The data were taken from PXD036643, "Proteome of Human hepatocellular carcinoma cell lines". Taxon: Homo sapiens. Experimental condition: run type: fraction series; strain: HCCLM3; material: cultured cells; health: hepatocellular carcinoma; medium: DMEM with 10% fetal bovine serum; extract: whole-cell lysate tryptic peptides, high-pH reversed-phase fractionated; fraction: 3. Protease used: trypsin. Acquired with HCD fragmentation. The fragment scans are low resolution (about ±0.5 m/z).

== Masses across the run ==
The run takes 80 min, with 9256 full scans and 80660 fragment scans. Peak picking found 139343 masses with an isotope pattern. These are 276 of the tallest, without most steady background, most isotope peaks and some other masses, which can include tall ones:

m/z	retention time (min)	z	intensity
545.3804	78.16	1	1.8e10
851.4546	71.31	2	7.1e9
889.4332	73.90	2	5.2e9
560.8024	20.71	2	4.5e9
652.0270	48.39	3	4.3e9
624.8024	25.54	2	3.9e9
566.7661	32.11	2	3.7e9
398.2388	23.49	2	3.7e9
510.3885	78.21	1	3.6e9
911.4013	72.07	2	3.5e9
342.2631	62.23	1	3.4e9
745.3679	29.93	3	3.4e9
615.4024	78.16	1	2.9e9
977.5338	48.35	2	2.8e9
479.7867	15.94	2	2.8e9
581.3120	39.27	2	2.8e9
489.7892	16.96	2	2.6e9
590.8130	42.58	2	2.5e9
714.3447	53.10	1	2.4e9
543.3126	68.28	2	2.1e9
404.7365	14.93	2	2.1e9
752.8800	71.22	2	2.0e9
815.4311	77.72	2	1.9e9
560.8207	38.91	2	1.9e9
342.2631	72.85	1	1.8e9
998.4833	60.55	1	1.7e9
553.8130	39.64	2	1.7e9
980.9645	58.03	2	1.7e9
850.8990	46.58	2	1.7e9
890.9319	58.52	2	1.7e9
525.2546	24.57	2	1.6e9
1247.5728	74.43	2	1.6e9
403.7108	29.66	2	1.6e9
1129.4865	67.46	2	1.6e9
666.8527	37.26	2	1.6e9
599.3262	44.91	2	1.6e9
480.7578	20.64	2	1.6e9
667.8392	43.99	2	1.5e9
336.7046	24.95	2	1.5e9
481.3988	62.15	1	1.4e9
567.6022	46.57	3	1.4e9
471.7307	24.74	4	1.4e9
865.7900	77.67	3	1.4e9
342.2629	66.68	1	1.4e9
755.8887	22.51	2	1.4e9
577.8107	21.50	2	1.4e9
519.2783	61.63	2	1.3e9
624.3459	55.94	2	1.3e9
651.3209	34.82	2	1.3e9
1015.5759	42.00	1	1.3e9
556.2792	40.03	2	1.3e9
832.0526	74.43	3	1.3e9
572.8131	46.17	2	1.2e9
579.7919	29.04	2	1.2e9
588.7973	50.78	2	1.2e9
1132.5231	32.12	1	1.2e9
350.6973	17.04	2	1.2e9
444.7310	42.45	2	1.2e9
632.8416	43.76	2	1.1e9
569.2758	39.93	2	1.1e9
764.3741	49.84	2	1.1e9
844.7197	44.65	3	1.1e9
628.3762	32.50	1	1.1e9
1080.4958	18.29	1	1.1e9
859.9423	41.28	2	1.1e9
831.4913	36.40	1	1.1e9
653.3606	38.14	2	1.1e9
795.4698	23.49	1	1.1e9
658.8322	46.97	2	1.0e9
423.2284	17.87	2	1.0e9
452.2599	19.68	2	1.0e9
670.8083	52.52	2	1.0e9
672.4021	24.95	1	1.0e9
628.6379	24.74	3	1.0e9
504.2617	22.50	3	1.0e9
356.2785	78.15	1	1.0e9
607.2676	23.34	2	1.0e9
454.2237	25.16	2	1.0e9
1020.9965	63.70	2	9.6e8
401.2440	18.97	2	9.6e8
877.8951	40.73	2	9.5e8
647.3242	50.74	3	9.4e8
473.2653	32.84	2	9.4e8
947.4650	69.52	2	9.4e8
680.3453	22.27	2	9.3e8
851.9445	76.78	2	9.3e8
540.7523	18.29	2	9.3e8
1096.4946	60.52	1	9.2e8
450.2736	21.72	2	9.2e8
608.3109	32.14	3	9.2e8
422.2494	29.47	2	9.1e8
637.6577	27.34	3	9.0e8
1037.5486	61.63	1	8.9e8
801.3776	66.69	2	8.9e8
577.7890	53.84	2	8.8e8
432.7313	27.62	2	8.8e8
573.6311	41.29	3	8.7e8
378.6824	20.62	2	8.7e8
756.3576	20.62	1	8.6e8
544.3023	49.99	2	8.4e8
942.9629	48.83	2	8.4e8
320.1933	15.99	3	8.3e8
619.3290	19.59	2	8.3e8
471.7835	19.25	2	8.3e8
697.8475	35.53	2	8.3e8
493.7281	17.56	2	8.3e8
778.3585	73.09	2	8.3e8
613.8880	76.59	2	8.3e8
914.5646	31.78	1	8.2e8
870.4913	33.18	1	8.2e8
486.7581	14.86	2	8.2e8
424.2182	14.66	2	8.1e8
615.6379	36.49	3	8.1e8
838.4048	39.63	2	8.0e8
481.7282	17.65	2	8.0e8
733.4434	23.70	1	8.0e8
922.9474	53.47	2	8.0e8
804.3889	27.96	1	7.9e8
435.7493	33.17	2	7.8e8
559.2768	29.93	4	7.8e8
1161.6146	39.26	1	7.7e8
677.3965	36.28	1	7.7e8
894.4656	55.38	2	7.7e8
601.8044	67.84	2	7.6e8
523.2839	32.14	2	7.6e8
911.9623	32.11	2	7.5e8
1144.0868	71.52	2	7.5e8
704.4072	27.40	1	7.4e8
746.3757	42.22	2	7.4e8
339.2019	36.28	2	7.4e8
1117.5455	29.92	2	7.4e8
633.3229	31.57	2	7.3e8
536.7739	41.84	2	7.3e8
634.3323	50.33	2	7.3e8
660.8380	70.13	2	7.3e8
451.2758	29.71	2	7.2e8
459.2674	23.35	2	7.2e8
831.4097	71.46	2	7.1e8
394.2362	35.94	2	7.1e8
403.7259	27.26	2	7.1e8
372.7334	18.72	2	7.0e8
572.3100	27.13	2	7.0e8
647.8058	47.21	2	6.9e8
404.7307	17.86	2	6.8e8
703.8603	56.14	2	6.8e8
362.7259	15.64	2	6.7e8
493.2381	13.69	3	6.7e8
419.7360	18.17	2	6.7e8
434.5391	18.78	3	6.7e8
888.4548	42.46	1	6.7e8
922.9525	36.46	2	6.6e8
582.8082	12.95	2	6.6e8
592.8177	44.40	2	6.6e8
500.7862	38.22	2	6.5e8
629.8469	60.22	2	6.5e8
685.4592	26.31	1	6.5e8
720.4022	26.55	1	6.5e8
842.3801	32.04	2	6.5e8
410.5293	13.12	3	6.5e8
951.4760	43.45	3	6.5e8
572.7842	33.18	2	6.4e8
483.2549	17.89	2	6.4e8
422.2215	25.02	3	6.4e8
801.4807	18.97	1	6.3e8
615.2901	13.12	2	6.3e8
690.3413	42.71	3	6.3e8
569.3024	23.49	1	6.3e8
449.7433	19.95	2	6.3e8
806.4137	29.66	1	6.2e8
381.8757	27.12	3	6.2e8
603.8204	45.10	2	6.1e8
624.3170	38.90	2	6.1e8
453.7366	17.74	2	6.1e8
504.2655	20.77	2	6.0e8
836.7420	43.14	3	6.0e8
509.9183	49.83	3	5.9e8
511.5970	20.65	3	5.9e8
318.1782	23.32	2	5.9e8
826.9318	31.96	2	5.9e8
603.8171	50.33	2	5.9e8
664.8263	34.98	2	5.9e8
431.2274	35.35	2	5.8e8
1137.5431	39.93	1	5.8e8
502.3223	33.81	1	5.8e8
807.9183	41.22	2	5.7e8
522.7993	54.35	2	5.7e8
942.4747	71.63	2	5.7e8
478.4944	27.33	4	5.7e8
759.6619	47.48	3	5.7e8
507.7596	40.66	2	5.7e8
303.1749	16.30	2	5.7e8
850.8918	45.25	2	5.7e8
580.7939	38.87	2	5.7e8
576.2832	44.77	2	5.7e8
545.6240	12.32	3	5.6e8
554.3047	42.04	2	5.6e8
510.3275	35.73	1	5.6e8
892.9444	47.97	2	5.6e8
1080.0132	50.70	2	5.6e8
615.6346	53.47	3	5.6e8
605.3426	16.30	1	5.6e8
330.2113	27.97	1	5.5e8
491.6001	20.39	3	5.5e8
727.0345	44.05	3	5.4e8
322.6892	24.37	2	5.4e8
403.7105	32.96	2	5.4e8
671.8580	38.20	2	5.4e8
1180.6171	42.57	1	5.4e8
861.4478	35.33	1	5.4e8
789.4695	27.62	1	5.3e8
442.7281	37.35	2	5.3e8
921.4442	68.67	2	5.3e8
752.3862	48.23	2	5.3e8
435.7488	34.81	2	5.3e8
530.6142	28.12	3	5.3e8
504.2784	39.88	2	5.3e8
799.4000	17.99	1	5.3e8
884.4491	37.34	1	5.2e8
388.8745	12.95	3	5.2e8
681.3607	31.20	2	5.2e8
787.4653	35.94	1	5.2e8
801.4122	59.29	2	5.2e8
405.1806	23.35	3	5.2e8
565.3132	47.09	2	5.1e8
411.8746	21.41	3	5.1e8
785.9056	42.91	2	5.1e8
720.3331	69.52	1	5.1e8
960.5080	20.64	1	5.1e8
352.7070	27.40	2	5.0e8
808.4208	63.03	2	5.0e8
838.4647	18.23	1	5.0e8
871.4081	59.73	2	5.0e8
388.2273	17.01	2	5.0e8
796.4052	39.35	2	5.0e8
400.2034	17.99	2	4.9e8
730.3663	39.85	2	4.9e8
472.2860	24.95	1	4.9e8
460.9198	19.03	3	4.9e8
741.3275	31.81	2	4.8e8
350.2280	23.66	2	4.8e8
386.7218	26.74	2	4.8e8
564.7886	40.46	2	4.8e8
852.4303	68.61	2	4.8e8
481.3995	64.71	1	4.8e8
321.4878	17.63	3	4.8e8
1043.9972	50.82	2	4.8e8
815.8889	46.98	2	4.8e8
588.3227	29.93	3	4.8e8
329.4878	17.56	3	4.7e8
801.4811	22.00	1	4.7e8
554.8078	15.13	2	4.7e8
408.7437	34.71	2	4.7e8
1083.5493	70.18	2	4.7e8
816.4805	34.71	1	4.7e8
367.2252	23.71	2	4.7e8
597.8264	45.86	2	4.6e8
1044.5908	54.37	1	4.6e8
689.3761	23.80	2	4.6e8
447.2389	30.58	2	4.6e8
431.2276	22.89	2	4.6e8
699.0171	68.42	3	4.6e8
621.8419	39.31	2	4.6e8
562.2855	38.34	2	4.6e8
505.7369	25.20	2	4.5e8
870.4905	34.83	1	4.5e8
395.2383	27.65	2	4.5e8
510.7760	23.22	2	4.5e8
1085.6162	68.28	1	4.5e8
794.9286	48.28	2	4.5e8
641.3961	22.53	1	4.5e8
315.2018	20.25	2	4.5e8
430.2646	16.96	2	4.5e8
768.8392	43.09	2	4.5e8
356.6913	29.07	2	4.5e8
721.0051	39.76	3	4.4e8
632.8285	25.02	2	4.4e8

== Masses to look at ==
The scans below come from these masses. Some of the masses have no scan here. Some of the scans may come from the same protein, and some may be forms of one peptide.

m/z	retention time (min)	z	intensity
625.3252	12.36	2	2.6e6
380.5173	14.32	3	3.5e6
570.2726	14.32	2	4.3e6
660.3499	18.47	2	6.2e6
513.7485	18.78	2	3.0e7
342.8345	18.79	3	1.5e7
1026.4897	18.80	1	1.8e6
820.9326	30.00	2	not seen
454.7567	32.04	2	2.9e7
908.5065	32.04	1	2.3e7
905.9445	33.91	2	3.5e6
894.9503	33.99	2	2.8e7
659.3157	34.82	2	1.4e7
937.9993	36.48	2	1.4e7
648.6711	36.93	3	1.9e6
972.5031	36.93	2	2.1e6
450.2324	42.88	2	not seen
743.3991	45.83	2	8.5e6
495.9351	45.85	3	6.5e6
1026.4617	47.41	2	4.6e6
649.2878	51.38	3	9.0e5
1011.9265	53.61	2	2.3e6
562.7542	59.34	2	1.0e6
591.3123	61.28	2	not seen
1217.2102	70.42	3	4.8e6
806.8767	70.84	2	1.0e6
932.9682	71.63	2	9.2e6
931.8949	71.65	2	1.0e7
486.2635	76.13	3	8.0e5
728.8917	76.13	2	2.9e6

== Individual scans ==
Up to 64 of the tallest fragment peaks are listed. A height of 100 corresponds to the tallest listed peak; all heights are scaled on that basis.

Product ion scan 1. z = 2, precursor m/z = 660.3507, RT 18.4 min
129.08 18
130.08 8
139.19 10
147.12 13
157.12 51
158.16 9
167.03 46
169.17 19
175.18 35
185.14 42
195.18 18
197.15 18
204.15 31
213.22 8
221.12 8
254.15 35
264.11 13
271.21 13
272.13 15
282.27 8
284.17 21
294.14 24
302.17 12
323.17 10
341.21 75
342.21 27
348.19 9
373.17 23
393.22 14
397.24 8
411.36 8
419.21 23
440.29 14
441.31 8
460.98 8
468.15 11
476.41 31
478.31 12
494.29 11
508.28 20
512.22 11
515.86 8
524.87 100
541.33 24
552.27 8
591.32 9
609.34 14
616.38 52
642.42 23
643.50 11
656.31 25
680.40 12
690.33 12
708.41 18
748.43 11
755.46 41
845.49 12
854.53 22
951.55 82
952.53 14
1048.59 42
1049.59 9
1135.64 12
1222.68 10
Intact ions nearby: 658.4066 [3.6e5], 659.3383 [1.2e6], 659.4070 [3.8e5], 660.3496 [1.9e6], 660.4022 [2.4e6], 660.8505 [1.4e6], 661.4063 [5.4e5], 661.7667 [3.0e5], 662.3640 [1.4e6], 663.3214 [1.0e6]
Peak annotations:
ion	m/z
y1 +K	147.12
y2 +G	204.15
y3 +H	341.21
y4 +V	440.29
y5 +T	541.33
y6 +D	656.31
y7 +V	755.46
y8 +V	854.53
y9 +P	951.55
y9++	476.41
y10 +P	1048.59
y10++	524.87
y11 +S	1135.64
y12 +S	1222.68
b2 +PS	185.14
b3 +S	272.13
y1-H2O	129.08
y3-H2O	323.17
y10-H2O++	515.86
b2-H2O	167.03
b3-H2O	254.15
a2	157.12
y9 isotope	952.53
y10 isotope	1049.59
Peptide call: PSSPPVVDTVHGK
Chance of being right: 0.99

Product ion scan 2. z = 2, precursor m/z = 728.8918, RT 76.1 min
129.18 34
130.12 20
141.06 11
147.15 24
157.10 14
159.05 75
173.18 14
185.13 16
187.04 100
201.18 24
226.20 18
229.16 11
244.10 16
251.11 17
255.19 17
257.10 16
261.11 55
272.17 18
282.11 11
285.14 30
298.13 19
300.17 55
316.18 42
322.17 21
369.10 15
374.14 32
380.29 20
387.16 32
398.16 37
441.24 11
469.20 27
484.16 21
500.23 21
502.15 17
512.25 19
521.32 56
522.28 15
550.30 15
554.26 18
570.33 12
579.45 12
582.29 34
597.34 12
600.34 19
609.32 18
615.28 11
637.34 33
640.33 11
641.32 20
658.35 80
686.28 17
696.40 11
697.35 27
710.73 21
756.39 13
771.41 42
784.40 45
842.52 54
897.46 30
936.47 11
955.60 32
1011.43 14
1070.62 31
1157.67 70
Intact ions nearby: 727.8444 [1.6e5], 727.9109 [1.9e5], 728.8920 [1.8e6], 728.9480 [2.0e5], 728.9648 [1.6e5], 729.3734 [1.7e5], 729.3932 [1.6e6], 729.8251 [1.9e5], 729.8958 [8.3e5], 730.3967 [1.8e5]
Peak annotations:
ion	m/z
y1 +K	147.15
y2 +N	261.11
y3 +L	374.14
y4 +F	521.32
y5 +H	658.35
y6 +L	771.41
y7 +A	842.52
y8 +L	955.60
y9 +D	1070.62
y10 +S	1157.67
y10++	579.45
b2 +DA	187.04
b3 +L	300.17
b4 +S	387.16
b5 +D	502.15
b6 +L	615.28
b7 +A	686.28
b9 +LH	936.47
y1-H2O	129.18
y2-NH3	244.10
y5-H2O	640.33
y5-NH3	641.32
b3-H2O	282.11
b4-H2O	369.10
b5-H2O	484.16
b6-H2O	597.34
a2	159.05
a3	272.17
y4 isotope	522.28
Peptide call: DALSDLALHFLNK
Chance of being right: 0.99

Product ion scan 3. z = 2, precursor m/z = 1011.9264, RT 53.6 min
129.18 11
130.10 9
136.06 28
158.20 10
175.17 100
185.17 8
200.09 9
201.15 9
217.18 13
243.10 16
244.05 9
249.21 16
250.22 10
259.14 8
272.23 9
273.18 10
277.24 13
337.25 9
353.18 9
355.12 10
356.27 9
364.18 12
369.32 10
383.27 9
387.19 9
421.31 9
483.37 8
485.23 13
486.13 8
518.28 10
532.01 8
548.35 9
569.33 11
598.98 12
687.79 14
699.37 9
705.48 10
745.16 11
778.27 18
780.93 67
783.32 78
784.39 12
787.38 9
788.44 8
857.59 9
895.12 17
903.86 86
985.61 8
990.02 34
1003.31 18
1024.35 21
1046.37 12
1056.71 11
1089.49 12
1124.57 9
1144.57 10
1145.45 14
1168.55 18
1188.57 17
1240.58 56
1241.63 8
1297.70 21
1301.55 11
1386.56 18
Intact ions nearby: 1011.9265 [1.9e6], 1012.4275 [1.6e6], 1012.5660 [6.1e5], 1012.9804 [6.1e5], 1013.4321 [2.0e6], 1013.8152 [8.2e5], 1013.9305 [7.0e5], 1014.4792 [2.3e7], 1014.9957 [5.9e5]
Peak annotations:
ion	m/z
y1 +R	175.17
y3 +MD	421.31
y6 +YAQ	783.32
y15++	903.86
b2 +TD	217.18
b4 +MD[+21.9819]	485.23
b11	1240.58
y2-H2O	272.23
y2-NH3	273.18
b12-NH3	1386.56
a6	699.37
immonium Y	136.06
y6 isotope	784.39
b11 isotope	1241.63
Peptide call: TDMDNQIVVSDYAQMDR with a sodium ion in place of a proton (+21.982 Da); the site is not settled
Chance of being right: 0.30

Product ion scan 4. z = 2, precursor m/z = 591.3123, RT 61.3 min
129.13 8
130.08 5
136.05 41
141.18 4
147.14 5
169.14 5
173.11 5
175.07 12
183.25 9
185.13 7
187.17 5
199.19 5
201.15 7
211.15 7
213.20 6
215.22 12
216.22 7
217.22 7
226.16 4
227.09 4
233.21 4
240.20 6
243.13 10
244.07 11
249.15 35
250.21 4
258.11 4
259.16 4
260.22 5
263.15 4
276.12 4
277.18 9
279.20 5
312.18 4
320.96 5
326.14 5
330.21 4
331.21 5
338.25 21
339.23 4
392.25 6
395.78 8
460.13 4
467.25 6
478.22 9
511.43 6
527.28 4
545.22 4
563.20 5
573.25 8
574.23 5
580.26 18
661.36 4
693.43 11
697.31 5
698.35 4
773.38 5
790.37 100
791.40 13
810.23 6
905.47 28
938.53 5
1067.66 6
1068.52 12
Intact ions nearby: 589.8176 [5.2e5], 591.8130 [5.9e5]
Peak annotations:
ion	m/z
y1 +R	175.07
y2 +Y	338.25
y3 +E	467.25
y4 +L	580.26
y5 +L	693.43
y6 +P	790.37
y6++	395.78
y7 +D	905.47
y8 +Y	1068.52
b2 +LY	277.18
b3 +D	392.25
y4-NH3	563.20
y6-NH3	773.38
b6-H2O	697.31
a2	249.15
immonium Y	136.05
y6 isotope	791.40
Peptide call: LYDPLLEYR
Chance of being right: 0.99

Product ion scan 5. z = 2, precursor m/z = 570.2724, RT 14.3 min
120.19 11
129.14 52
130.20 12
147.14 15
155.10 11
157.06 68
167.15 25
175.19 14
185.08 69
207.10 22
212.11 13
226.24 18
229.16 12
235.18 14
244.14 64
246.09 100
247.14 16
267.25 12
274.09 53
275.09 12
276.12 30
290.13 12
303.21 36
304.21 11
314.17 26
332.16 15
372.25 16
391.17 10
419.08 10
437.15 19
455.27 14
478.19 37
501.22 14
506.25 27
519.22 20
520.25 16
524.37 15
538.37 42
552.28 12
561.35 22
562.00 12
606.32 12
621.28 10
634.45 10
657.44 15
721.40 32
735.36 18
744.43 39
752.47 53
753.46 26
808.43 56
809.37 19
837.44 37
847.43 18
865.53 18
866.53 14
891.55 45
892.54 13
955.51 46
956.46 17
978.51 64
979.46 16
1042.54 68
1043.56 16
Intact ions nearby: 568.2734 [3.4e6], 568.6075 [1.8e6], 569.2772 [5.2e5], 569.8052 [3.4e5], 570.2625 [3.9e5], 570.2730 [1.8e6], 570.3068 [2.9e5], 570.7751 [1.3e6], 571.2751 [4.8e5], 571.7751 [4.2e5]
Peak annotations:
ion	m/z
y1 +K	147.14
y2 +P	244.14
y3 +K	372.25
y4 +M[+15.9949]	519.22
y5 +D	634.45
y6 +S	721.40
y7 +S	808.43
y8 +F	955.51
y8++	478.19
y9 +S	1042.54
b2 +PS	185.08
b3 +F	332.16
b4 +S	419.08
b5 +S	506.25
b6 +D	621.28
y1-H2O	129.14
y2-H2O	226.24
b2-H2O	167.15
b3-H2O	314.17
a2	157.06
a4	391.17
parent-H2O++	561.35
immonium F	120.19
y7 isotope	809.37
y8 isotope	956.46
y9 isotope	1043.56
Peptide call: PSFSSDM[+15.9949]KPK
Chance of being right: 0.99

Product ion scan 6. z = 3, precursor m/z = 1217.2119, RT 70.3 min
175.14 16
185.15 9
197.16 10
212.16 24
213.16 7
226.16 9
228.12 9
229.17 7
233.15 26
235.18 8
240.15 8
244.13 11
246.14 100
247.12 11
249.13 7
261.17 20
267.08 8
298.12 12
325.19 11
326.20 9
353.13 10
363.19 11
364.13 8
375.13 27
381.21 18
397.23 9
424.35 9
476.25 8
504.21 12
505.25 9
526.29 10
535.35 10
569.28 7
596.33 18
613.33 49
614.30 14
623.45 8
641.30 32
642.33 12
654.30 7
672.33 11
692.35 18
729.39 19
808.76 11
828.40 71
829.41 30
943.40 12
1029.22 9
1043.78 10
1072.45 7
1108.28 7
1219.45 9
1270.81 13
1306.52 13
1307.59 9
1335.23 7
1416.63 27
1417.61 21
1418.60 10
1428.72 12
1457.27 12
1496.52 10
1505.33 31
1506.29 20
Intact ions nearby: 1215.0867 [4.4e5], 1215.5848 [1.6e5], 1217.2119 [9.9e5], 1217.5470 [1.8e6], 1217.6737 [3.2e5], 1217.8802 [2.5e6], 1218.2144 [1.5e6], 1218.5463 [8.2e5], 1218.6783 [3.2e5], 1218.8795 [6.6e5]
Peak annotations: no assignments
Peptide call: not identified

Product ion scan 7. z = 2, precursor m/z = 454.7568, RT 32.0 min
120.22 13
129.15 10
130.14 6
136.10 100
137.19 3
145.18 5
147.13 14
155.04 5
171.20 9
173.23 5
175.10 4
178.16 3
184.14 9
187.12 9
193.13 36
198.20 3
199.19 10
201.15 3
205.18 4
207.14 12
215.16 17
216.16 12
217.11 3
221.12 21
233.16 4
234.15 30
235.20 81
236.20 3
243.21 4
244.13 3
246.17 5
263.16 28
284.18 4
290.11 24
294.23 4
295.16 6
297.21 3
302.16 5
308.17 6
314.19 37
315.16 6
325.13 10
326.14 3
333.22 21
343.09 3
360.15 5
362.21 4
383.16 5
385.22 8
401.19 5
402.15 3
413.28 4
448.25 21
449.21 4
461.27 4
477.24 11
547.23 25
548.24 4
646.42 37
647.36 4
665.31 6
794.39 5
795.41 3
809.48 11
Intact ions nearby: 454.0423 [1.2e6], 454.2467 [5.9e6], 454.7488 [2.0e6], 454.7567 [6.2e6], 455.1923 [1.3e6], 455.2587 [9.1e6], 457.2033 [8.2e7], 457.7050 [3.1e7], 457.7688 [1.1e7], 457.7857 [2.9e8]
Peak annotations:
ion	m/z
y1 +K	147.13
y2 +S	234.15
y3 +V	333.22
y4 +D	448.25
y5 +V	547.23
y6 +V	646.42
y7 +Y	809.48
b2 +VY	263.16
b3 +V	362.21
b4 +V	461.27
y1-H2O	129.15
a2	235.20
immonium Y	136.10
y4 isotope	449.21
y5 isotope	548.24
Peptide call: VYVVDVSK
Chance of being right: 0.99

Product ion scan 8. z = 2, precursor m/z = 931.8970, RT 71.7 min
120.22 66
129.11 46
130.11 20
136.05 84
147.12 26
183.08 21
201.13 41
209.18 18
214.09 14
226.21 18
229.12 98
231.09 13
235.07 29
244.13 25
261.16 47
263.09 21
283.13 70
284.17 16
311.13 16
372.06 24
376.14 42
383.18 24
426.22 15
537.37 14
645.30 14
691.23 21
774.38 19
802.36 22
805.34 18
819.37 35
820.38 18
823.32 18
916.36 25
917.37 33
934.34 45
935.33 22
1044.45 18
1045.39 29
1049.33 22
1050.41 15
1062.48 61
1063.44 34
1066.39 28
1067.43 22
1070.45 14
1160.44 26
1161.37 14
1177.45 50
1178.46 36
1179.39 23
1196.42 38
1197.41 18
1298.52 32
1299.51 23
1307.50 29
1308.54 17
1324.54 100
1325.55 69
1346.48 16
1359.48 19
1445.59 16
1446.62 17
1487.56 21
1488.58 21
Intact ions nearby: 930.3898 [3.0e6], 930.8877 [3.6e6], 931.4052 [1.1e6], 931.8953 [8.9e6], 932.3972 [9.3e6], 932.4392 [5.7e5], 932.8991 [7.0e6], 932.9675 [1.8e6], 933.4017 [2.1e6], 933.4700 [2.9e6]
Peak annotations:
ion	m/z
y1 +K	147.12
y2 +N	261.16
y6	819.37
y8 +EN	1062.48
y9 +D	1177.45
y10 +F	1324.54
y11 +Y	1487.56
b2 +ID	229.12
b3 +F	376.14
b8	1044.45
y1-H2O	129.11
y2-NH3	244.13
y6-NH3	802.36
y7-NH3	916.36
y8-NH3	1045.39
y9-NH3	1160.44
y10-NH3	1307.50
a2	201.13
immonium F	120.22
immonium Y	136.05
y6 isotope	820.38
y8 isotope	1063.44
y9-NH3 isotope	1161.37
y9 isotope	1178.46
y10-NH3 isotope	1308.54
y10 isotope	1325.55
y11 isotope	1488.58
Peptide call: IDFYFDENPYFENK, carrying a sodium ion in place of a proton (+21.982 Da) at an undetermined site
Chance of being right: 0.90

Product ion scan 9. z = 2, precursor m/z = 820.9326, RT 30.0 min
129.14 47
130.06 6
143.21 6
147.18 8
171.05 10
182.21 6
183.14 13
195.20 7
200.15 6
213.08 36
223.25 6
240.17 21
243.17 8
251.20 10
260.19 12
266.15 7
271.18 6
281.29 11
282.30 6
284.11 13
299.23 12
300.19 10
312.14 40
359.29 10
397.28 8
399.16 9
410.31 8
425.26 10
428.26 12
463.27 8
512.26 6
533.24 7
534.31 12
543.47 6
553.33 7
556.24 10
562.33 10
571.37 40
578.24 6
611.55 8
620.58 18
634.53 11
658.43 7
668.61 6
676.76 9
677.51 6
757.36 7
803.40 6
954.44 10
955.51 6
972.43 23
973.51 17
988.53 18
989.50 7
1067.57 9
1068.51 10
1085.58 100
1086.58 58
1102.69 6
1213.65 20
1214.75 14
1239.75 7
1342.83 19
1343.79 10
Peak annotations:
ion	m/z
y8	988.53
y9 +P	1085.58
y9++	543.47
y10 +K	1213.65
y11 +E	1342.83
b2 +KA	200.15
b3 +V	299.23
b4 +E	428.26
b5 +K	556.24
b11++	634.53
y2-H2O	243.17
y9-H2O	1067.57
y9-NH3	1068.51
y9-H2O++	534.31
b2-H2O	182.21
b2-NH3	183.14
b3-H2O	281.29
b4-H2O	410.31
a3	271.18
a10	1102.69
a11	1239.75
y8 isotope	989.50
y9 isotope	1086.58
y10 isotope	1214.75
y11 isotope	1343.79
Peptide call: KAVEKPPQTEHIEL and a sodium ion in place of a proton (+21.982 Da), position not fixed by the fragments
Chance of being right: 0.90

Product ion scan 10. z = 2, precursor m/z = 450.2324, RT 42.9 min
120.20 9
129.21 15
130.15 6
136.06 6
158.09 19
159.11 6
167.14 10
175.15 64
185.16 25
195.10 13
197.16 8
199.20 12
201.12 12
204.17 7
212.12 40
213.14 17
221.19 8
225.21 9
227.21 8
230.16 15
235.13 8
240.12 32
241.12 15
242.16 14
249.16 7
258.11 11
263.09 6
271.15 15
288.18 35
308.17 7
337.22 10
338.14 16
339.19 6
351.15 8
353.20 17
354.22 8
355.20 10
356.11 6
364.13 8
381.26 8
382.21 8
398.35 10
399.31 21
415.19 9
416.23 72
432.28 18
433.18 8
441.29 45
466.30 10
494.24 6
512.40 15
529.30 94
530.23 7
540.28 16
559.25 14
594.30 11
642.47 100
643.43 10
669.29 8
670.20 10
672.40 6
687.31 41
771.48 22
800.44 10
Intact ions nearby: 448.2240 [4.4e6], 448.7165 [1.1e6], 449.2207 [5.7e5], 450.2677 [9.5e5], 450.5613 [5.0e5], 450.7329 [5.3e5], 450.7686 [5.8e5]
Peak annotations:
ion	m/z
y1 +R	175.15
y2 +L	288.18
y5 +PQE	642.47
y6 +E	771.48
b2 +QE	258.11
b3 +P	355.20
y1-NH3	158.09
y2-NH3	271.15
y3-H2O	399.31
b2-H2O	240.12
b3-H2O	337.22
b3-NH3	338.14
b4-NH3	466.30
b5-H2O	594.30
a2	230.16
parent-H2O++	441.29
y5 isotope	643.43
Peptide call: QEPQELR
Chance of being right: 0.98

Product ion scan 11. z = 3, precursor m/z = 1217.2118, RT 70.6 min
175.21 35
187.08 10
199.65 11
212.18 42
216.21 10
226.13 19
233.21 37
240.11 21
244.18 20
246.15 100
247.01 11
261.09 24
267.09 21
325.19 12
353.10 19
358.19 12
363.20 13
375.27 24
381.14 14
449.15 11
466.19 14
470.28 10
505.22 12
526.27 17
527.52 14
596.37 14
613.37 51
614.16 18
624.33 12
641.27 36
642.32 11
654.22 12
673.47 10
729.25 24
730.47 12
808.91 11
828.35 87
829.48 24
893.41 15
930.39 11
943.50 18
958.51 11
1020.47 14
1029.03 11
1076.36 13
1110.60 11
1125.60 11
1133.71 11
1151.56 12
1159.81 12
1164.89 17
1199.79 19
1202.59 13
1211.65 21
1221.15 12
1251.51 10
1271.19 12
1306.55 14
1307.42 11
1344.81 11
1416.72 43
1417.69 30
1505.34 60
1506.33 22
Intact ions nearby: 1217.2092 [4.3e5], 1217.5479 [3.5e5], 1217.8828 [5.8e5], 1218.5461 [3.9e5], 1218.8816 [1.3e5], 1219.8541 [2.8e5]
Peak annotations:
ion	m/z
y1 +R	175.21
y2 +A	246.15
y7	729.25
y8 +V	828.35
y9 +D	943.50
y12 +SFE	1306.55
y22++	1164.89
y23++ +L	1221.15
y29++	1505.34
b2 +FL	261.09
b3 +N	375.27
b5 +EH	641.27
b10	1110.60
b19++	1029.03
b3-NH3	358.19
b5-NH3	624.33
a2	233.21
a5	613.37
y6-H2O or y12++	654.22
b5 isotope	642.32
y8 isotope	829.48
y12 isotope	1307.42
Peptide call: FLNEHPGGEEVLLEQAGVDASESFEDVGHSSDAR and a sodium ion in place of a proton (+21.982 Da), position not fixed by the fragments
Chance of being right: 0.40

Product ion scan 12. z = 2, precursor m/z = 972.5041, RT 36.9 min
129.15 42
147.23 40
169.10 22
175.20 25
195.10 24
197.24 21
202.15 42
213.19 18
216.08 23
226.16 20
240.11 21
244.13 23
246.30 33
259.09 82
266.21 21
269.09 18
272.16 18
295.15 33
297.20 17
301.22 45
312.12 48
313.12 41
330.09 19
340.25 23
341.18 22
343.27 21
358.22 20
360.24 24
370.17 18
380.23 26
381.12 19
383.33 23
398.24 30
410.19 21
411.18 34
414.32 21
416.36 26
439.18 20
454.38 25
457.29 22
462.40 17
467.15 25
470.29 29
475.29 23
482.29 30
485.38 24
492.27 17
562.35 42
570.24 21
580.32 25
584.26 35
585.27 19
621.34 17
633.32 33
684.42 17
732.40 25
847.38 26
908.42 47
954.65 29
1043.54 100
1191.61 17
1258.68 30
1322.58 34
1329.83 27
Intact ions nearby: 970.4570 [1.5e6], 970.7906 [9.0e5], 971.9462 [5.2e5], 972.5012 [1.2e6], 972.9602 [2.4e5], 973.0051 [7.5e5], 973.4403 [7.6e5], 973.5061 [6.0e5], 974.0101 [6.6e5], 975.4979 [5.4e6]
Peak annotations:
ion	m/z
y1 +K	147.23
y2 +V	246.30
y3 +N	360.24
y4 +D	475.29
y5 +S	562.35
y6 +A	633.32
y7 +V	732.40
y8 +D	847.38
y10 +PV	1043.54
y12 +SK	1258.68
y13 +A	1329.83
b2 +SN	202.15
b3 +G	259.09
b4 +V	358.22
y1-H2O	129.15
y3-NH3	343.27
y4-H2O	457.29
b4-H2O	340.25
b5-NH3	398.24
b6-NH3	485.38
Peptide call: SNGVGSLASKPVDVASDNVK
Chance of being right: 0.99

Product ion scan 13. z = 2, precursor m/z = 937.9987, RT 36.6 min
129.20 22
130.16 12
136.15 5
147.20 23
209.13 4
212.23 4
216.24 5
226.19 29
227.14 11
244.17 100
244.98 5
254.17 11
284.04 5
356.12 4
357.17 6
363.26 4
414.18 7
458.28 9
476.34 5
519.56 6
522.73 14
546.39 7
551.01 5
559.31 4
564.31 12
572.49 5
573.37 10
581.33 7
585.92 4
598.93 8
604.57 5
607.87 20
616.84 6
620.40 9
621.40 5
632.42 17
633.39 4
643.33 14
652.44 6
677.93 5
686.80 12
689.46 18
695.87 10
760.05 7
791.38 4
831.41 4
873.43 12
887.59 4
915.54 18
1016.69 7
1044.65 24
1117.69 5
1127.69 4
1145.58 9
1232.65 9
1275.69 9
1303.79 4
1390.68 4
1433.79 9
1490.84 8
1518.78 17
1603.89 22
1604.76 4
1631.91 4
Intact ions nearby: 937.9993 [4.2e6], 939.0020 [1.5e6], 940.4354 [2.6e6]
Peak annotations:
ion	m/z
y1 +K	147.20
y2 +P	244.17
y3 +L	357.17
y4 +G	414.18
y6 +SA	572.49
y7 +A	643.33
y9 +TS	831.41
b2 +RP	254.17
b6	632.42
b7 +G	689.46
b9 +PE	915.54
b9++	458.28
b10 +E	1044.65
b10++	522.73
b11 +T	1145.58
b11++	573.37
b12 +S	1232.65
b12++	616.84
b13 +A	1303.79
b13++	652.44
b14 +S	1390.68
b14++	695.87
b16 +AG	1518.78
b16++	760.05
b17 +L	1631.91
b11-H2O	1127.69
b12-H2O++	607.87
a9	887.59
a11	1117.69
a13	1275.69
a15	1433.79
a16	1490.84
a1 or y1-H2O	129.20
a2 or y2-H2O	226.19
y17-H2O or a17	1603.89
b6 isotope	633.39
Peptide call: RPPPALGPEETSASAGLPK
Chance of being right: 0.99

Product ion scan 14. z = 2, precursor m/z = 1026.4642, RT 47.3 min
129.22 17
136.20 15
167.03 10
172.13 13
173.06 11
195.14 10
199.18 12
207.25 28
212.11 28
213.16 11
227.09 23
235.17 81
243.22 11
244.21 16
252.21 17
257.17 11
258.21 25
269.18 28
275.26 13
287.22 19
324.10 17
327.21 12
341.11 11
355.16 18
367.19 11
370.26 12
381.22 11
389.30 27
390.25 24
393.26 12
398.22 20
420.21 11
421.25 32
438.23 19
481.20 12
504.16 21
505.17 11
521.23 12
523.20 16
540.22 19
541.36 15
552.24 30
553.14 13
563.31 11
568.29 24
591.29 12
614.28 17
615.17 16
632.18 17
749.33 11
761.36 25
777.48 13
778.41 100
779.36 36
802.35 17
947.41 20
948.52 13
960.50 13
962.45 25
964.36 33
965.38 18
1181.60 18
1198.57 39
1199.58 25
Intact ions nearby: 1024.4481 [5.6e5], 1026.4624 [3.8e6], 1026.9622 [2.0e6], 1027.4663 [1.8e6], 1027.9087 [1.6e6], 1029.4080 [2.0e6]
Peak annotations:
ion	m/z
y2 +QK	275.26
y3 +N	389.30
y4 +Y	552.24
y6 +PE	778.41
y7 +W	964.36
y9 +PH	1198.57
b3 +N[+0.9840]GN	287.22
y1-H2O	129.22
y2-H2O	257.17
y2-NH3	258.21
y6-NH3	761.36
y7-NH3	947.41
y9-NH3	1181.60
b3-H2O	269.18
b4-NH3	367.19
b5-NH3	481.20
immonium Y	136.20
y4 isotope	553.14
y6 isotope	779.36
y7-NH3 isotope	948.52
y7 isotope	965.38
y9 isotope	1199.58
Peptide call: N[+0.9840]GNPNGEGLPHWPEYNQK
Chance of being right: 0.80
Alternatives: NGN[+0.9840]PNGEGLPHWPEYNQK [0.15]

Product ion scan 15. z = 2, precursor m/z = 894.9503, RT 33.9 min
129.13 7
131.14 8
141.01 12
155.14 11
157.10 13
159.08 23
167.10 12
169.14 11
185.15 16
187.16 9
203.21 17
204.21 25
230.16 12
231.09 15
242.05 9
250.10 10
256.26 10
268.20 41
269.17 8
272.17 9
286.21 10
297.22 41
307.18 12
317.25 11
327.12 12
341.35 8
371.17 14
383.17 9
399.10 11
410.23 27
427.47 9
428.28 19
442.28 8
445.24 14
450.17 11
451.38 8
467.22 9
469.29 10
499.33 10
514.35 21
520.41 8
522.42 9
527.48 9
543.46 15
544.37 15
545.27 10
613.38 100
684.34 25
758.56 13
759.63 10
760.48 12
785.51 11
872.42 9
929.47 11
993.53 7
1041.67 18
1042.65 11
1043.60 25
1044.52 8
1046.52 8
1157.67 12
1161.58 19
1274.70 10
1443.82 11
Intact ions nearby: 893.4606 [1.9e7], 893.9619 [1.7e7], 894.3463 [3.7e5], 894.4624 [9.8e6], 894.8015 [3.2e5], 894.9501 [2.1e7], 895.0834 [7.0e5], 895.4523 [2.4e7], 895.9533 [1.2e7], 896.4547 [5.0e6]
Peak annotations:
ion	m/z
y2 +GK	204.21
y3 +L	317.25
y4 +Q	445.24
y6 +PA	613.38
y7 +A	684.34
y8 +T	785.51
y9 +S	872.42
y11 +SS	1046.52
y12 +D	1161.58
y13 +L	1274.70
b2 +SA	159.08
b3 +A	230.16
b4 +P	327.12
y1-H2O	129.13
y2-NH3	187.16
y4-NH3	428.28
y5-NH3	499.33
b2-H2O	141.01
a2	131.14
Peptide call: SAAPSTLDSSSTAPAQLGK
Chance of being right: 0.99

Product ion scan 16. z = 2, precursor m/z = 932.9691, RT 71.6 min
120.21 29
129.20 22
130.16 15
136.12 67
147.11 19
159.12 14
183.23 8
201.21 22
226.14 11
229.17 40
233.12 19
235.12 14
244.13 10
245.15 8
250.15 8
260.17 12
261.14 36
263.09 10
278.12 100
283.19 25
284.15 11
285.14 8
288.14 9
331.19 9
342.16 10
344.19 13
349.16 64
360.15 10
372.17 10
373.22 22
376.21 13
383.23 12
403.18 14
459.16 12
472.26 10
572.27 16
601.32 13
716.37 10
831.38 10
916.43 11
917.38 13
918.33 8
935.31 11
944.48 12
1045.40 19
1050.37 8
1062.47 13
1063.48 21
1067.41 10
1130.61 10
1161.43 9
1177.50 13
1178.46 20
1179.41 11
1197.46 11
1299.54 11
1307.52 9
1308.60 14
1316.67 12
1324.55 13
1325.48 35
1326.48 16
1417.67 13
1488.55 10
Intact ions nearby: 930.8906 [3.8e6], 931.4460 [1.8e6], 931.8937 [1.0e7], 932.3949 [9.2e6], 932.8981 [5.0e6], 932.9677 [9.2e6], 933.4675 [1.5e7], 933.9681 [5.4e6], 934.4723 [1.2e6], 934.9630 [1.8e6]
Peak annotations:
ion	m/z
y1 +K	147.11
y2 +I	260.17
y3 +L	373.22
y4 +V	472.26
y5 +E	601.32
y6 +D	716.37
y7 +D	831.38
y8 +L	944.48
y9 +W	1130.61
y11 +GE	1316.67
y12 +T	1417.67
b2 +YN	278.12
b3 +A	349.16
b2-NH3	261.14
b3-H2O	331.19
a2	250.15
immonium W	159.12
Peptide call: YNAVTGEWLDDEVLIK
Chance of being right: 0.99

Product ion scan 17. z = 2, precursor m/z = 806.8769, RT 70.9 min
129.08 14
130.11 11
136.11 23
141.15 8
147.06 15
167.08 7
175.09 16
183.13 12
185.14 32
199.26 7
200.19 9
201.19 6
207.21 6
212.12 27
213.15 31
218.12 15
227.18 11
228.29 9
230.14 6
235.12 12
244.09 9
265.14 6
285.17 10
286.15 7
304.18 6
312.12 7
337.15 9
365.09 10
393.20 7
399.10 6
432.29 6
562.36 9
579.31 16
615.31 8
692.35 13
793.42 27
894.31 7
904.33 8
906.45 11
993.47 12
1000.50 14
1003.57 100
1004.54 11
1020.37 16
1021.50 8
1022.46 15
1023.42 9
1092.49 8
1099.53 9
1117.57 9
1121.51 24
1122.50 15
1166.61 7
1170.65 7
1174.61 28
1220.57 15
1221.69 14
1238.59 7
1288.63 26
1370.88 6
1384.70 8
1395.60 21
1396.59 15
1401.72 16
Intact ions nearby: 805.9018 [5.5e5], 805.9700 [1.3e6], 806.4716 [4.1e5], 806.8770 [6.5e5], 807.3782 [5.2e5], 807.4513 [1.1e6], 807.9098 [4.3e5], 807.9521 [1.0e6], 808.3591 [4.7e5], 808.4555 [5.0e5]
Peak annotations:
ion	m/z
y1 +K	147.06
y2 +A	218.12
y8	1022.46
y9 +V	1121.51
y10 +V	1220.57
y11++ +Y	692.35
b3 +GTA	230.14
b4 +Y	393.20
b9	1020.37
b12 +IFD	1395.60
y1-H2O	129.08
y2-H2O	200.19
b2-H2O	141.15
b3-H2O	212.12
a4	365.09
immonium Y	136.11
b9 isotope	1021.50
y8 isotope	1023.42
y9 isotope	1122.50
y10 isotope	1221.69
b12 isotope	1396.59
Peptide call: GTAYVVYEDIFDAK with a sodium ion in place of a proton (+21.982 Da); the site is not settled
Chance of being right: 0.90

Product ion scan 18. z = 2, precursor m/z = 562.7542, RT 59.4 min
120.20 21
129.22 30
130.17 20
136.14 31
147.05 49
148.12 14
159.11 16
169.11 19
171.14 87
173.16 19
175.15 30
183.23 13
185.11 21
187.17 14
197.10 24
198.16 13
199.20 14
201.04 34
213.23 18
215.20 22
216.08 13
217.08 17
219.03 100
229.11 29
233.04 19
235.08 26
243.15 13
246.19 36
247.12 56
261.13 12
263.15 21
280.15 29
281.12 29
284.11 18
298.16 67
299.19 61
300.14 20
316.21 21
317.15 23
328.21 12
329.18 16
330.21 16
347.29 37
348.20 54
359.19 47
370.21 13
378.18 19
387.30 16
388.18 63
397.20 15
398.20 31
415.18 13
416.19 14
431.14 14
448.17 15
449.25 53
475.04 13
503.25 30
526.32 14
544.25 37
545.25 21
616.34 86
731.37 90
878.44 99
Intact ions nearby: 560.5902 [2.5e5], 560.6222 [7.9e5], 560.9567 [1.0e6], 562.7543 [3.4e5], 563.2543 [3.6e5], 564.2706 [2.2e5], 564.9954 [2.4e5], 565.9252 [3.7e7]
Peak annotations:
ion	m/z
y1 +R	175.15
y3 +NV	388.18
y4 +D	503.25
y5 +L	616.34
y6 +D	731.37
y7 +F	878.44
b2 +DM	247.12
y3-H2O	370.21
b2-H2O	229.11
a2	219.03
immonium F	120.20
Peptide call: DMFDLDNVR
Chance of being right: 0.99

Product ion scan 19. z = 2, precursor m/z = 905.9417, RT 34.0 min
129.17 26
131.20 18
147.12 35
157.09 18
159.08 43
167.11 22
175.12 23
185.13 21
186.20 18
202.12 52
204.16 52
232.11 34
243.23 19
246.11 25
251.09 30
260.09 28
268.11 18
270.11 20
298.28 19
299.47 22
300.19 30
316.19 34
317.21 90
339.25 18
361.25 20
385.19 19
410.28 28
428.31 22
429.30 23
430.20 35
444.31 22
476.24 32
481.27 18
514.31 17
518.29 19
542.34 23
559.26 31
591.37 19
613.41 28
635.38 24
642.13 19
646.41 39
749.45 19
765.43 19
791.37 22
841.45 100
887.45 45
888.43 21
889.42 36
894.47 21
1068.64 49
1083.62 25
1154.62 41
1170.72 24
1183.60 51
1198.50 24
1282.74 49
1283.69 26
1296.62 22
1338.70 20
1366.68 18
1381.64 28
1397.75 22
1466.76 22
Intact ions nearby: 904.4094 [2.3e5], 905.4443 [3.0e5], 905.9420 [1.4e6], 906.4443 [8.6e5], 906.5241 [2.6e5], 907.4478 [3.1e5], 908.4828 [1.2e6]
Relative to scan 15, this peptide measures about 21.98 Da heavier. The peaks in common include scan 15's b2, y2, y3 and y6. Moved by the same mass: scan 15's y12 to 1183.60, y13 to 1296.62.
Peak annotations:
ion	m/z
y1 +K	147.12
y2 +G	204.16
y3 +L	317.21
y6 +PAQ	613.41
y12	1183.60
y13 +L	1296.62
y14 +T	1397.75
y16++ +PS	791.37
b2 +SA	159.08
b8	765.43
b13	1198.50
b15 +PA	1366.68
y1-H2O	129.17
y3-NH3	300.19
y4-NH3	428.31
y15-H2O	1466.76
a2	131.20
a3	202.12
Peptide call: SAAPSTLDSSSTAPAQLGK and a sodium ion in place of a proton (+21.982 Da), position not fixed by the fragments
Chance of being right: 0.90

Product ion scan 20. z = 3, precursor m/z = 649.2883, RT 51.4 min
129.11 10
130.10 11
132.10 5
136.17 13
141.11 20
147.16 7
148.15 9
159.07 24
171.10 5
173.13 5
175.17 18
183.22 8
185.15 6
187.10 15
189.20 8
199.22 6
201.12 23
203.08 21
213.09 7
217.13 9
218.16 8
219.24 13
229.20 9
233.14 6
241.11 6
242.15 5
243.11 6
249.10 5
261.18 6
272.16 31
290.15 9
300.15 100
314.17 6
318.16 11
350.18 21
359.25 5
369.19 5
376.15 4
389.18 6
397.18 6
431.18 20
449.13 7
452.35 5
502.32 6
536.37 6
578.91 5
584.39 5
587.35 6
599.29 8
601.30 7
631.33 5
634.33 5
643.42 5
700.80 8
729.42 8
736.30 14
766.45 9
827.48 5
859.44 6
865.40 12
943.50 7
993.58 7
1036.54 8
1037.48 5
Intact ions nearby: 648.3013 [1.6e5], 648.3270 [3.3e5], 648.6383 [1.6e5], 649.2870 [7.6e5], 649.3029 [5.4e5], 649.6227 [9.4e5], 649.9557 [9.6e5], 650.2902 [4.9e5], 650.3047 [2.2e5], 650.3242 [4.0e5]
Peak annotations:
ion	m/z
y1 +R	175.17
y3 +YN	452.35
y4 +F	599.29
y4++	300.15
y5 +H	736.30
y6 +E	865.40
y7 +K	993.58
y8++ +Y	578.91
y10++ +DE	700.80
y11++ +M	766.45
y12++ +W	859.44
b2 +EV	229.20
y2-NH3	272.16
y9-H2O++	634.33
b3-H2O	397.18
a2	201.12
immonium Y	136.17
immonium W	159.07
Peptide call: EVWMDEYKEHFYNR
Chance of being right: 0.99

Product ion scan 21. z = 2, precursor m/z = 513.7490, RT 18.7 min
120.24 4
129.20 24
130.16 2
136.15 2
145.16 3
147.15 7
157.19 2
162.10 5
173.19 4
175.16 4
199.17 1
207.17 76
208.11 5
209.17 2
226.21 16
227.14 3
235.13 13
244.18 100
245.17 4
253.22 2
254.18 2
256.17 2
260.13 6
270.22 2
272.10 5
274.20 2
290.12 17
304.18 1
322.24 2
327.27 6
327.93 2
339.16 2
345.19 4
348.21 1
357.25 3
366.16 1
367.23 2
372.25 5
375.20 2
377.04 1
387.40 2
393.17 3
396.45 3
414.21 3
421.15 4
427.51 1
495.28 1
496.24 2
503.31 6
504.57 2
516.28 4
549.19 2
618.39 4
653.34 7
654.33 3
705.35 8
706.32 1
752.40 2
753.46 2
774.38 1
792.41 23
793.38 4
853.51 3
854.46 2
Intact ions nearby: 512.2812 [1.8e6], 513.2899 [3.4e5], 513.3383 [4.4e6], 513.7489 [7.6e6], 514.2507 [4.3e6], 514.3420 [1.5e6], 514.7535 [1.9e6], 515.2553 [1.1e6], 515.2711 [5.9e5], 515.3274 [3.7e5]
Relative to scan 5, the neutral mass is about 113.05 Da lighter. Shared peaks include that scan's y1, y2 and y3.
Peak annotations:
ion	m/z
y1 +K	147.15
y2 +P	244.18
y3 +K	372.25
y4 +M	503.31
y5 +D	618.39
y6 +S	705.35
y7 +S	792.41
b2 +SF	235.13
y1-H2O	129.20
y2-H2O	226.21
a2	207.17
immonium F	120.24
y6 isotope	706.32
y7 isotope	793.38
Peptide call: SFSSDMKPK
Chance of being right: 0.99

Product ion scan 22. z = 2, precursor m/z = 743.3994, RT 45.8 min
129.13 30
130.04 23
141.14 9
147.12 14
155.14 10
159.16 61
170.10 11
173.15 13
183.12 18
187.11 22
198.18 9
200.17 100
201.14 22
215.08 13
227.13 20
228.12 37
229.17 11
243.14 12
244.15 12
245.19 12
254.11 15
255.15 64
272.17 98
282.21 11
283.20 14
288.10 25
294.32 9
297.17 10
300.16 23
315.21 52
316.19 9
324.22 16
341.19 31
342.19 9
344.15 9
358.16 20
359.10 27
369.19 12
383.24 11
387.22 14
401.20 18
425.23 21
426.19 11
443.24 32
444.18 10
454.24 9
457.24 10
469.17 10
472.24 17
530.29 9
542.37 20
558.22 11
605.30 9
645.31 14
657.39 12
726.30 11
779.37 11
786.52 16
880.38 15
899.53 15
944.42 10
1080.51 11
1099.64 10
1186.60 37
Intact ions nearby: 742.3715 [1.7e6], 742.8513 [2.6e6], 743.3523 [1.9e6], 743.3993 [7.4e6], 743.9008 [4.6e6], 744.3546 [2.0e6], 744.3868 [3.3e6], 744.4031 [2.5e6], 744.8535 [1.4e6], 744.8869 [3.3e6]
Peak annotations:
ion	m/z
y1 +K	147.12
y3 +PA	315.21
y4 +K	443.24
y5 +V	542.37
y6 +D	657.39
y7 +E	786.52
y8 +I	899.53
y10 +AE	1099.64
y11 +S	1186.60
b2 +WL	300.16
b3 +S	387.22
b8	944.42
y1-H2O	129.13
y2-H2O	200.17
y3-H2O	297.17
y4-H2O	425.23
b2-H2O	282.21
b3-H2O	369.19
a2	272.17
y4 isotope	444.18
Peptide call: WLSAEIEDVKPAK
Chance of being right: 0.99

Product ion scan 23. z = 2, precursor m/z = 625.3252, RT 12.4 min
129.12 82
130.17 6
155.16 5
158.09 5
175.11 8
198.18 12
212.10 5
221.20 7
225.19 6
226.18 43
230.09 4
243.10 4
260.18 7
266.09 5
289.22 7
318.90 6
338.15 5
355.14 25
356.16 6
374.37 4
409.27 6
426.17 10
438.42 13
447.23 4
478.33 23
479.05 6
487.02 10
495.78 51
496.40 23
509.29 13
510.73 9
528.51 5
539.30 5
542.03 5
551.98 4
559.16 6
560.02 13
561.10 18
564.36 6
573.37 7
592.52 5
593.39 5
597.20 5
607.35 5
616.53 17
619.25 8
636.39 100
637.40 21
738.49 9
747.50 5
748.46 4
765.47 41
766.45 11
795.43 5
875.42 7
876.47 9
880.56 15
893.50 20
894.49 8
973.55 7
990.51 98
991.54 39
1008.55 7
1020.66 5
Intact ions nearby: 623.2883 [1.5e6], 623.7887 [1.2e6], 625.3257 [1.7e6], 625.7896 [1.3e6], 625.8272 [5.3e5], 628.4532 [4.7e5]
Peak annotations:
ion	m/z
y1 +R	175.11
y2 +N	289.22
y3 +H	426.17
y4 +I	539.30
y5 +P	636.39
y5++	318.90
y6 +E	765.47
y7 +Q	893.50
y7++	447.23
y8 +P	990.51
y8++	495.78
y9++ +K	560.02
b2 +MK	260.18
y1-NH3	158.09
y3-NH3	409.27
y6-H2O	747.50
y7-H2O	875.42
y7-NH3	876.47
y7-H2O++	438.42
y8-NH3	973.55
y8-H2O++	487.02
b2-NH3	243.10
parent-H2O++	616.53
y5 isotope	637.40
y6 isotope	766.45
y7 isotope	894.49
y8 isotope	991.54
Peptide call: MKPQEPIHNR
Chance of being right: 0.99

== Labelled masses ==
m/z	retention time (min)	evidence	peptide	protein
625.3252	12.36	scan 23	MKPQEPIHNR	MTMR2
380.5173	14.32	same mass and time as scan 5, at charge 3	PSFSSDM[+15.9949]KPK	CES1
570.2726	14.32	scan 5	PSFSSDM[+15.9949]KPK	CES1
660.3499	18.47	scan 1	PSSPPVVDTVHGK	CES1
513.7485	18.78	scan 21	SFSSDMKPK	CES1
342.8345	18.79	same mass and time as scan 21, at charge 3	SFSSDMKPK	CES1
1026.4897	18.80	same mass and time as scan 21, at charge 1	SFSSDMKPK	CES1
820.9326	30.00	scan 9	KAVEKPPQTEHIEL plus a sodium ion in place of a proton (+21.982 Da), site not determined	CES1
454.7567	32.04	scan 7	VYVVDVSK	NDUFA9
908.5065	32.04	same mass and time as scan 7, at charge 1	VYVVDVSK	NDUFA9
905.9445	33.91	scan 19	SAAPSTLDSSSTAPAQLGK with a sodium ion in place of a proton (+21.982 Da) (unlocalised)	SRPRB
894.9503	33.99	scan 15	SAAPSTLDSSSTAPAQLGK	SRPRB
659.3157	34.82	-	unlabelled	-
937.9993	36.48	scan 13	RPPPALGPEETSASAGLPK	SET
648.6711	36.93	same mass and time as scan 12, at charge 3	SNGVGSLASKPVDVASDNVK	TMEM38B
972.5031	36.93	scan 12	SNGVGSLASKPVDVASDNVK	TMEM38B
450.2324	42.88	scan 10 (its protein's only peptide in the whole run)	QEPQELR	Uncharacterized protein FLJ40521 (Q8N7P7) (rests on one peptide)
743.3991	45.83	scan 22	WLSAEIEDVKPAK	NDUFA9
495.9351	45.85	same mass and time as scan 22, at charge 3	WLSAEIEDVKPAK	NDUFA9
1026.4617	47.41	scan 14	N[+0.9840]GNPNGEGLPHWPEYNQK (site uncertain)	CES1
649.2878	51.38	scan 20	EVWMDEYKEHFYNR	GALNT4
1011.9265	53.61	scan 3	TDMDNQIVVSDYAQMDR and a sodium ion in place of a proton (+21.982 Da), position not fixed by the fragments (only a guess)	CCT4, if the peptide is right
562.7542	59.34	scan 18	DMFDLDNVR	MIGA2
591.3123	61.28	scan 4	LYDPLLEYR	MTMR2
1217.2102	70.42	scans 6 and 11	FLNEHPGGEEVLLEQAGVDASESFEDVGHSSDAR plus a sodium ion in place of a proton (+21.982 Da), site not determined (only a guess)	CYB5B, if the peptide is right
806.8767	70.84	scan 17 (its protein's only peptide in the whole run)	GTAYVVYEDIFDAK plus a sodium ion in place of a proton (+21.982 Da), site not determined	SF3B6 (rests on one peptide)
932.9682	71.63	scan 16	YNAVTGEWLDDEVLIK	EEF2K
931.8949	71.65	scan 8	IDFYFDENPYFENK + a sodium ion in place of a proton (+21.982 Da) (site open)	SET (or a close relative)
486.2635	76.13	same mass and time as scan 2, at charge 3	DALSDLALHFLNK	CCT4
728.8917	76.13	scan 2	DALSDLALHFLNK	CCT4

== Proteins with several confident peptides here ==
- Scans 1, 5, 9, 14 and 21: 5 peptides of Liver carboxylesterase 1 (CES1, P23141). These scans cover residues 20-32, 453-462, 506-523 and 554-567 of its 567 residues.
- Scans 4 and 23: 2 peptides of Phosphatidylinositol-3,5-bisphosphate 3-phosphatase MTMR2 (MTMR2, Q13614). These scans cover residues 208-216 and 587-596 of its 643 residues.
- Scans 7 and 22: 2 peptides of NADH dehydrogenase [ubiquinone] 1 alpha subcomplex subunit 9, mitochondrial (NDUFA9, Q16795). These scans cover residues 240-247 and 361-373 of its 377 residues.
- Scans 8 and 13: 2 peptides of Protein SET (SET, Q01105). These scans cover residues 17-35 and 137-150 of its 290 residues. 1 of the peptides could also come from a close relative.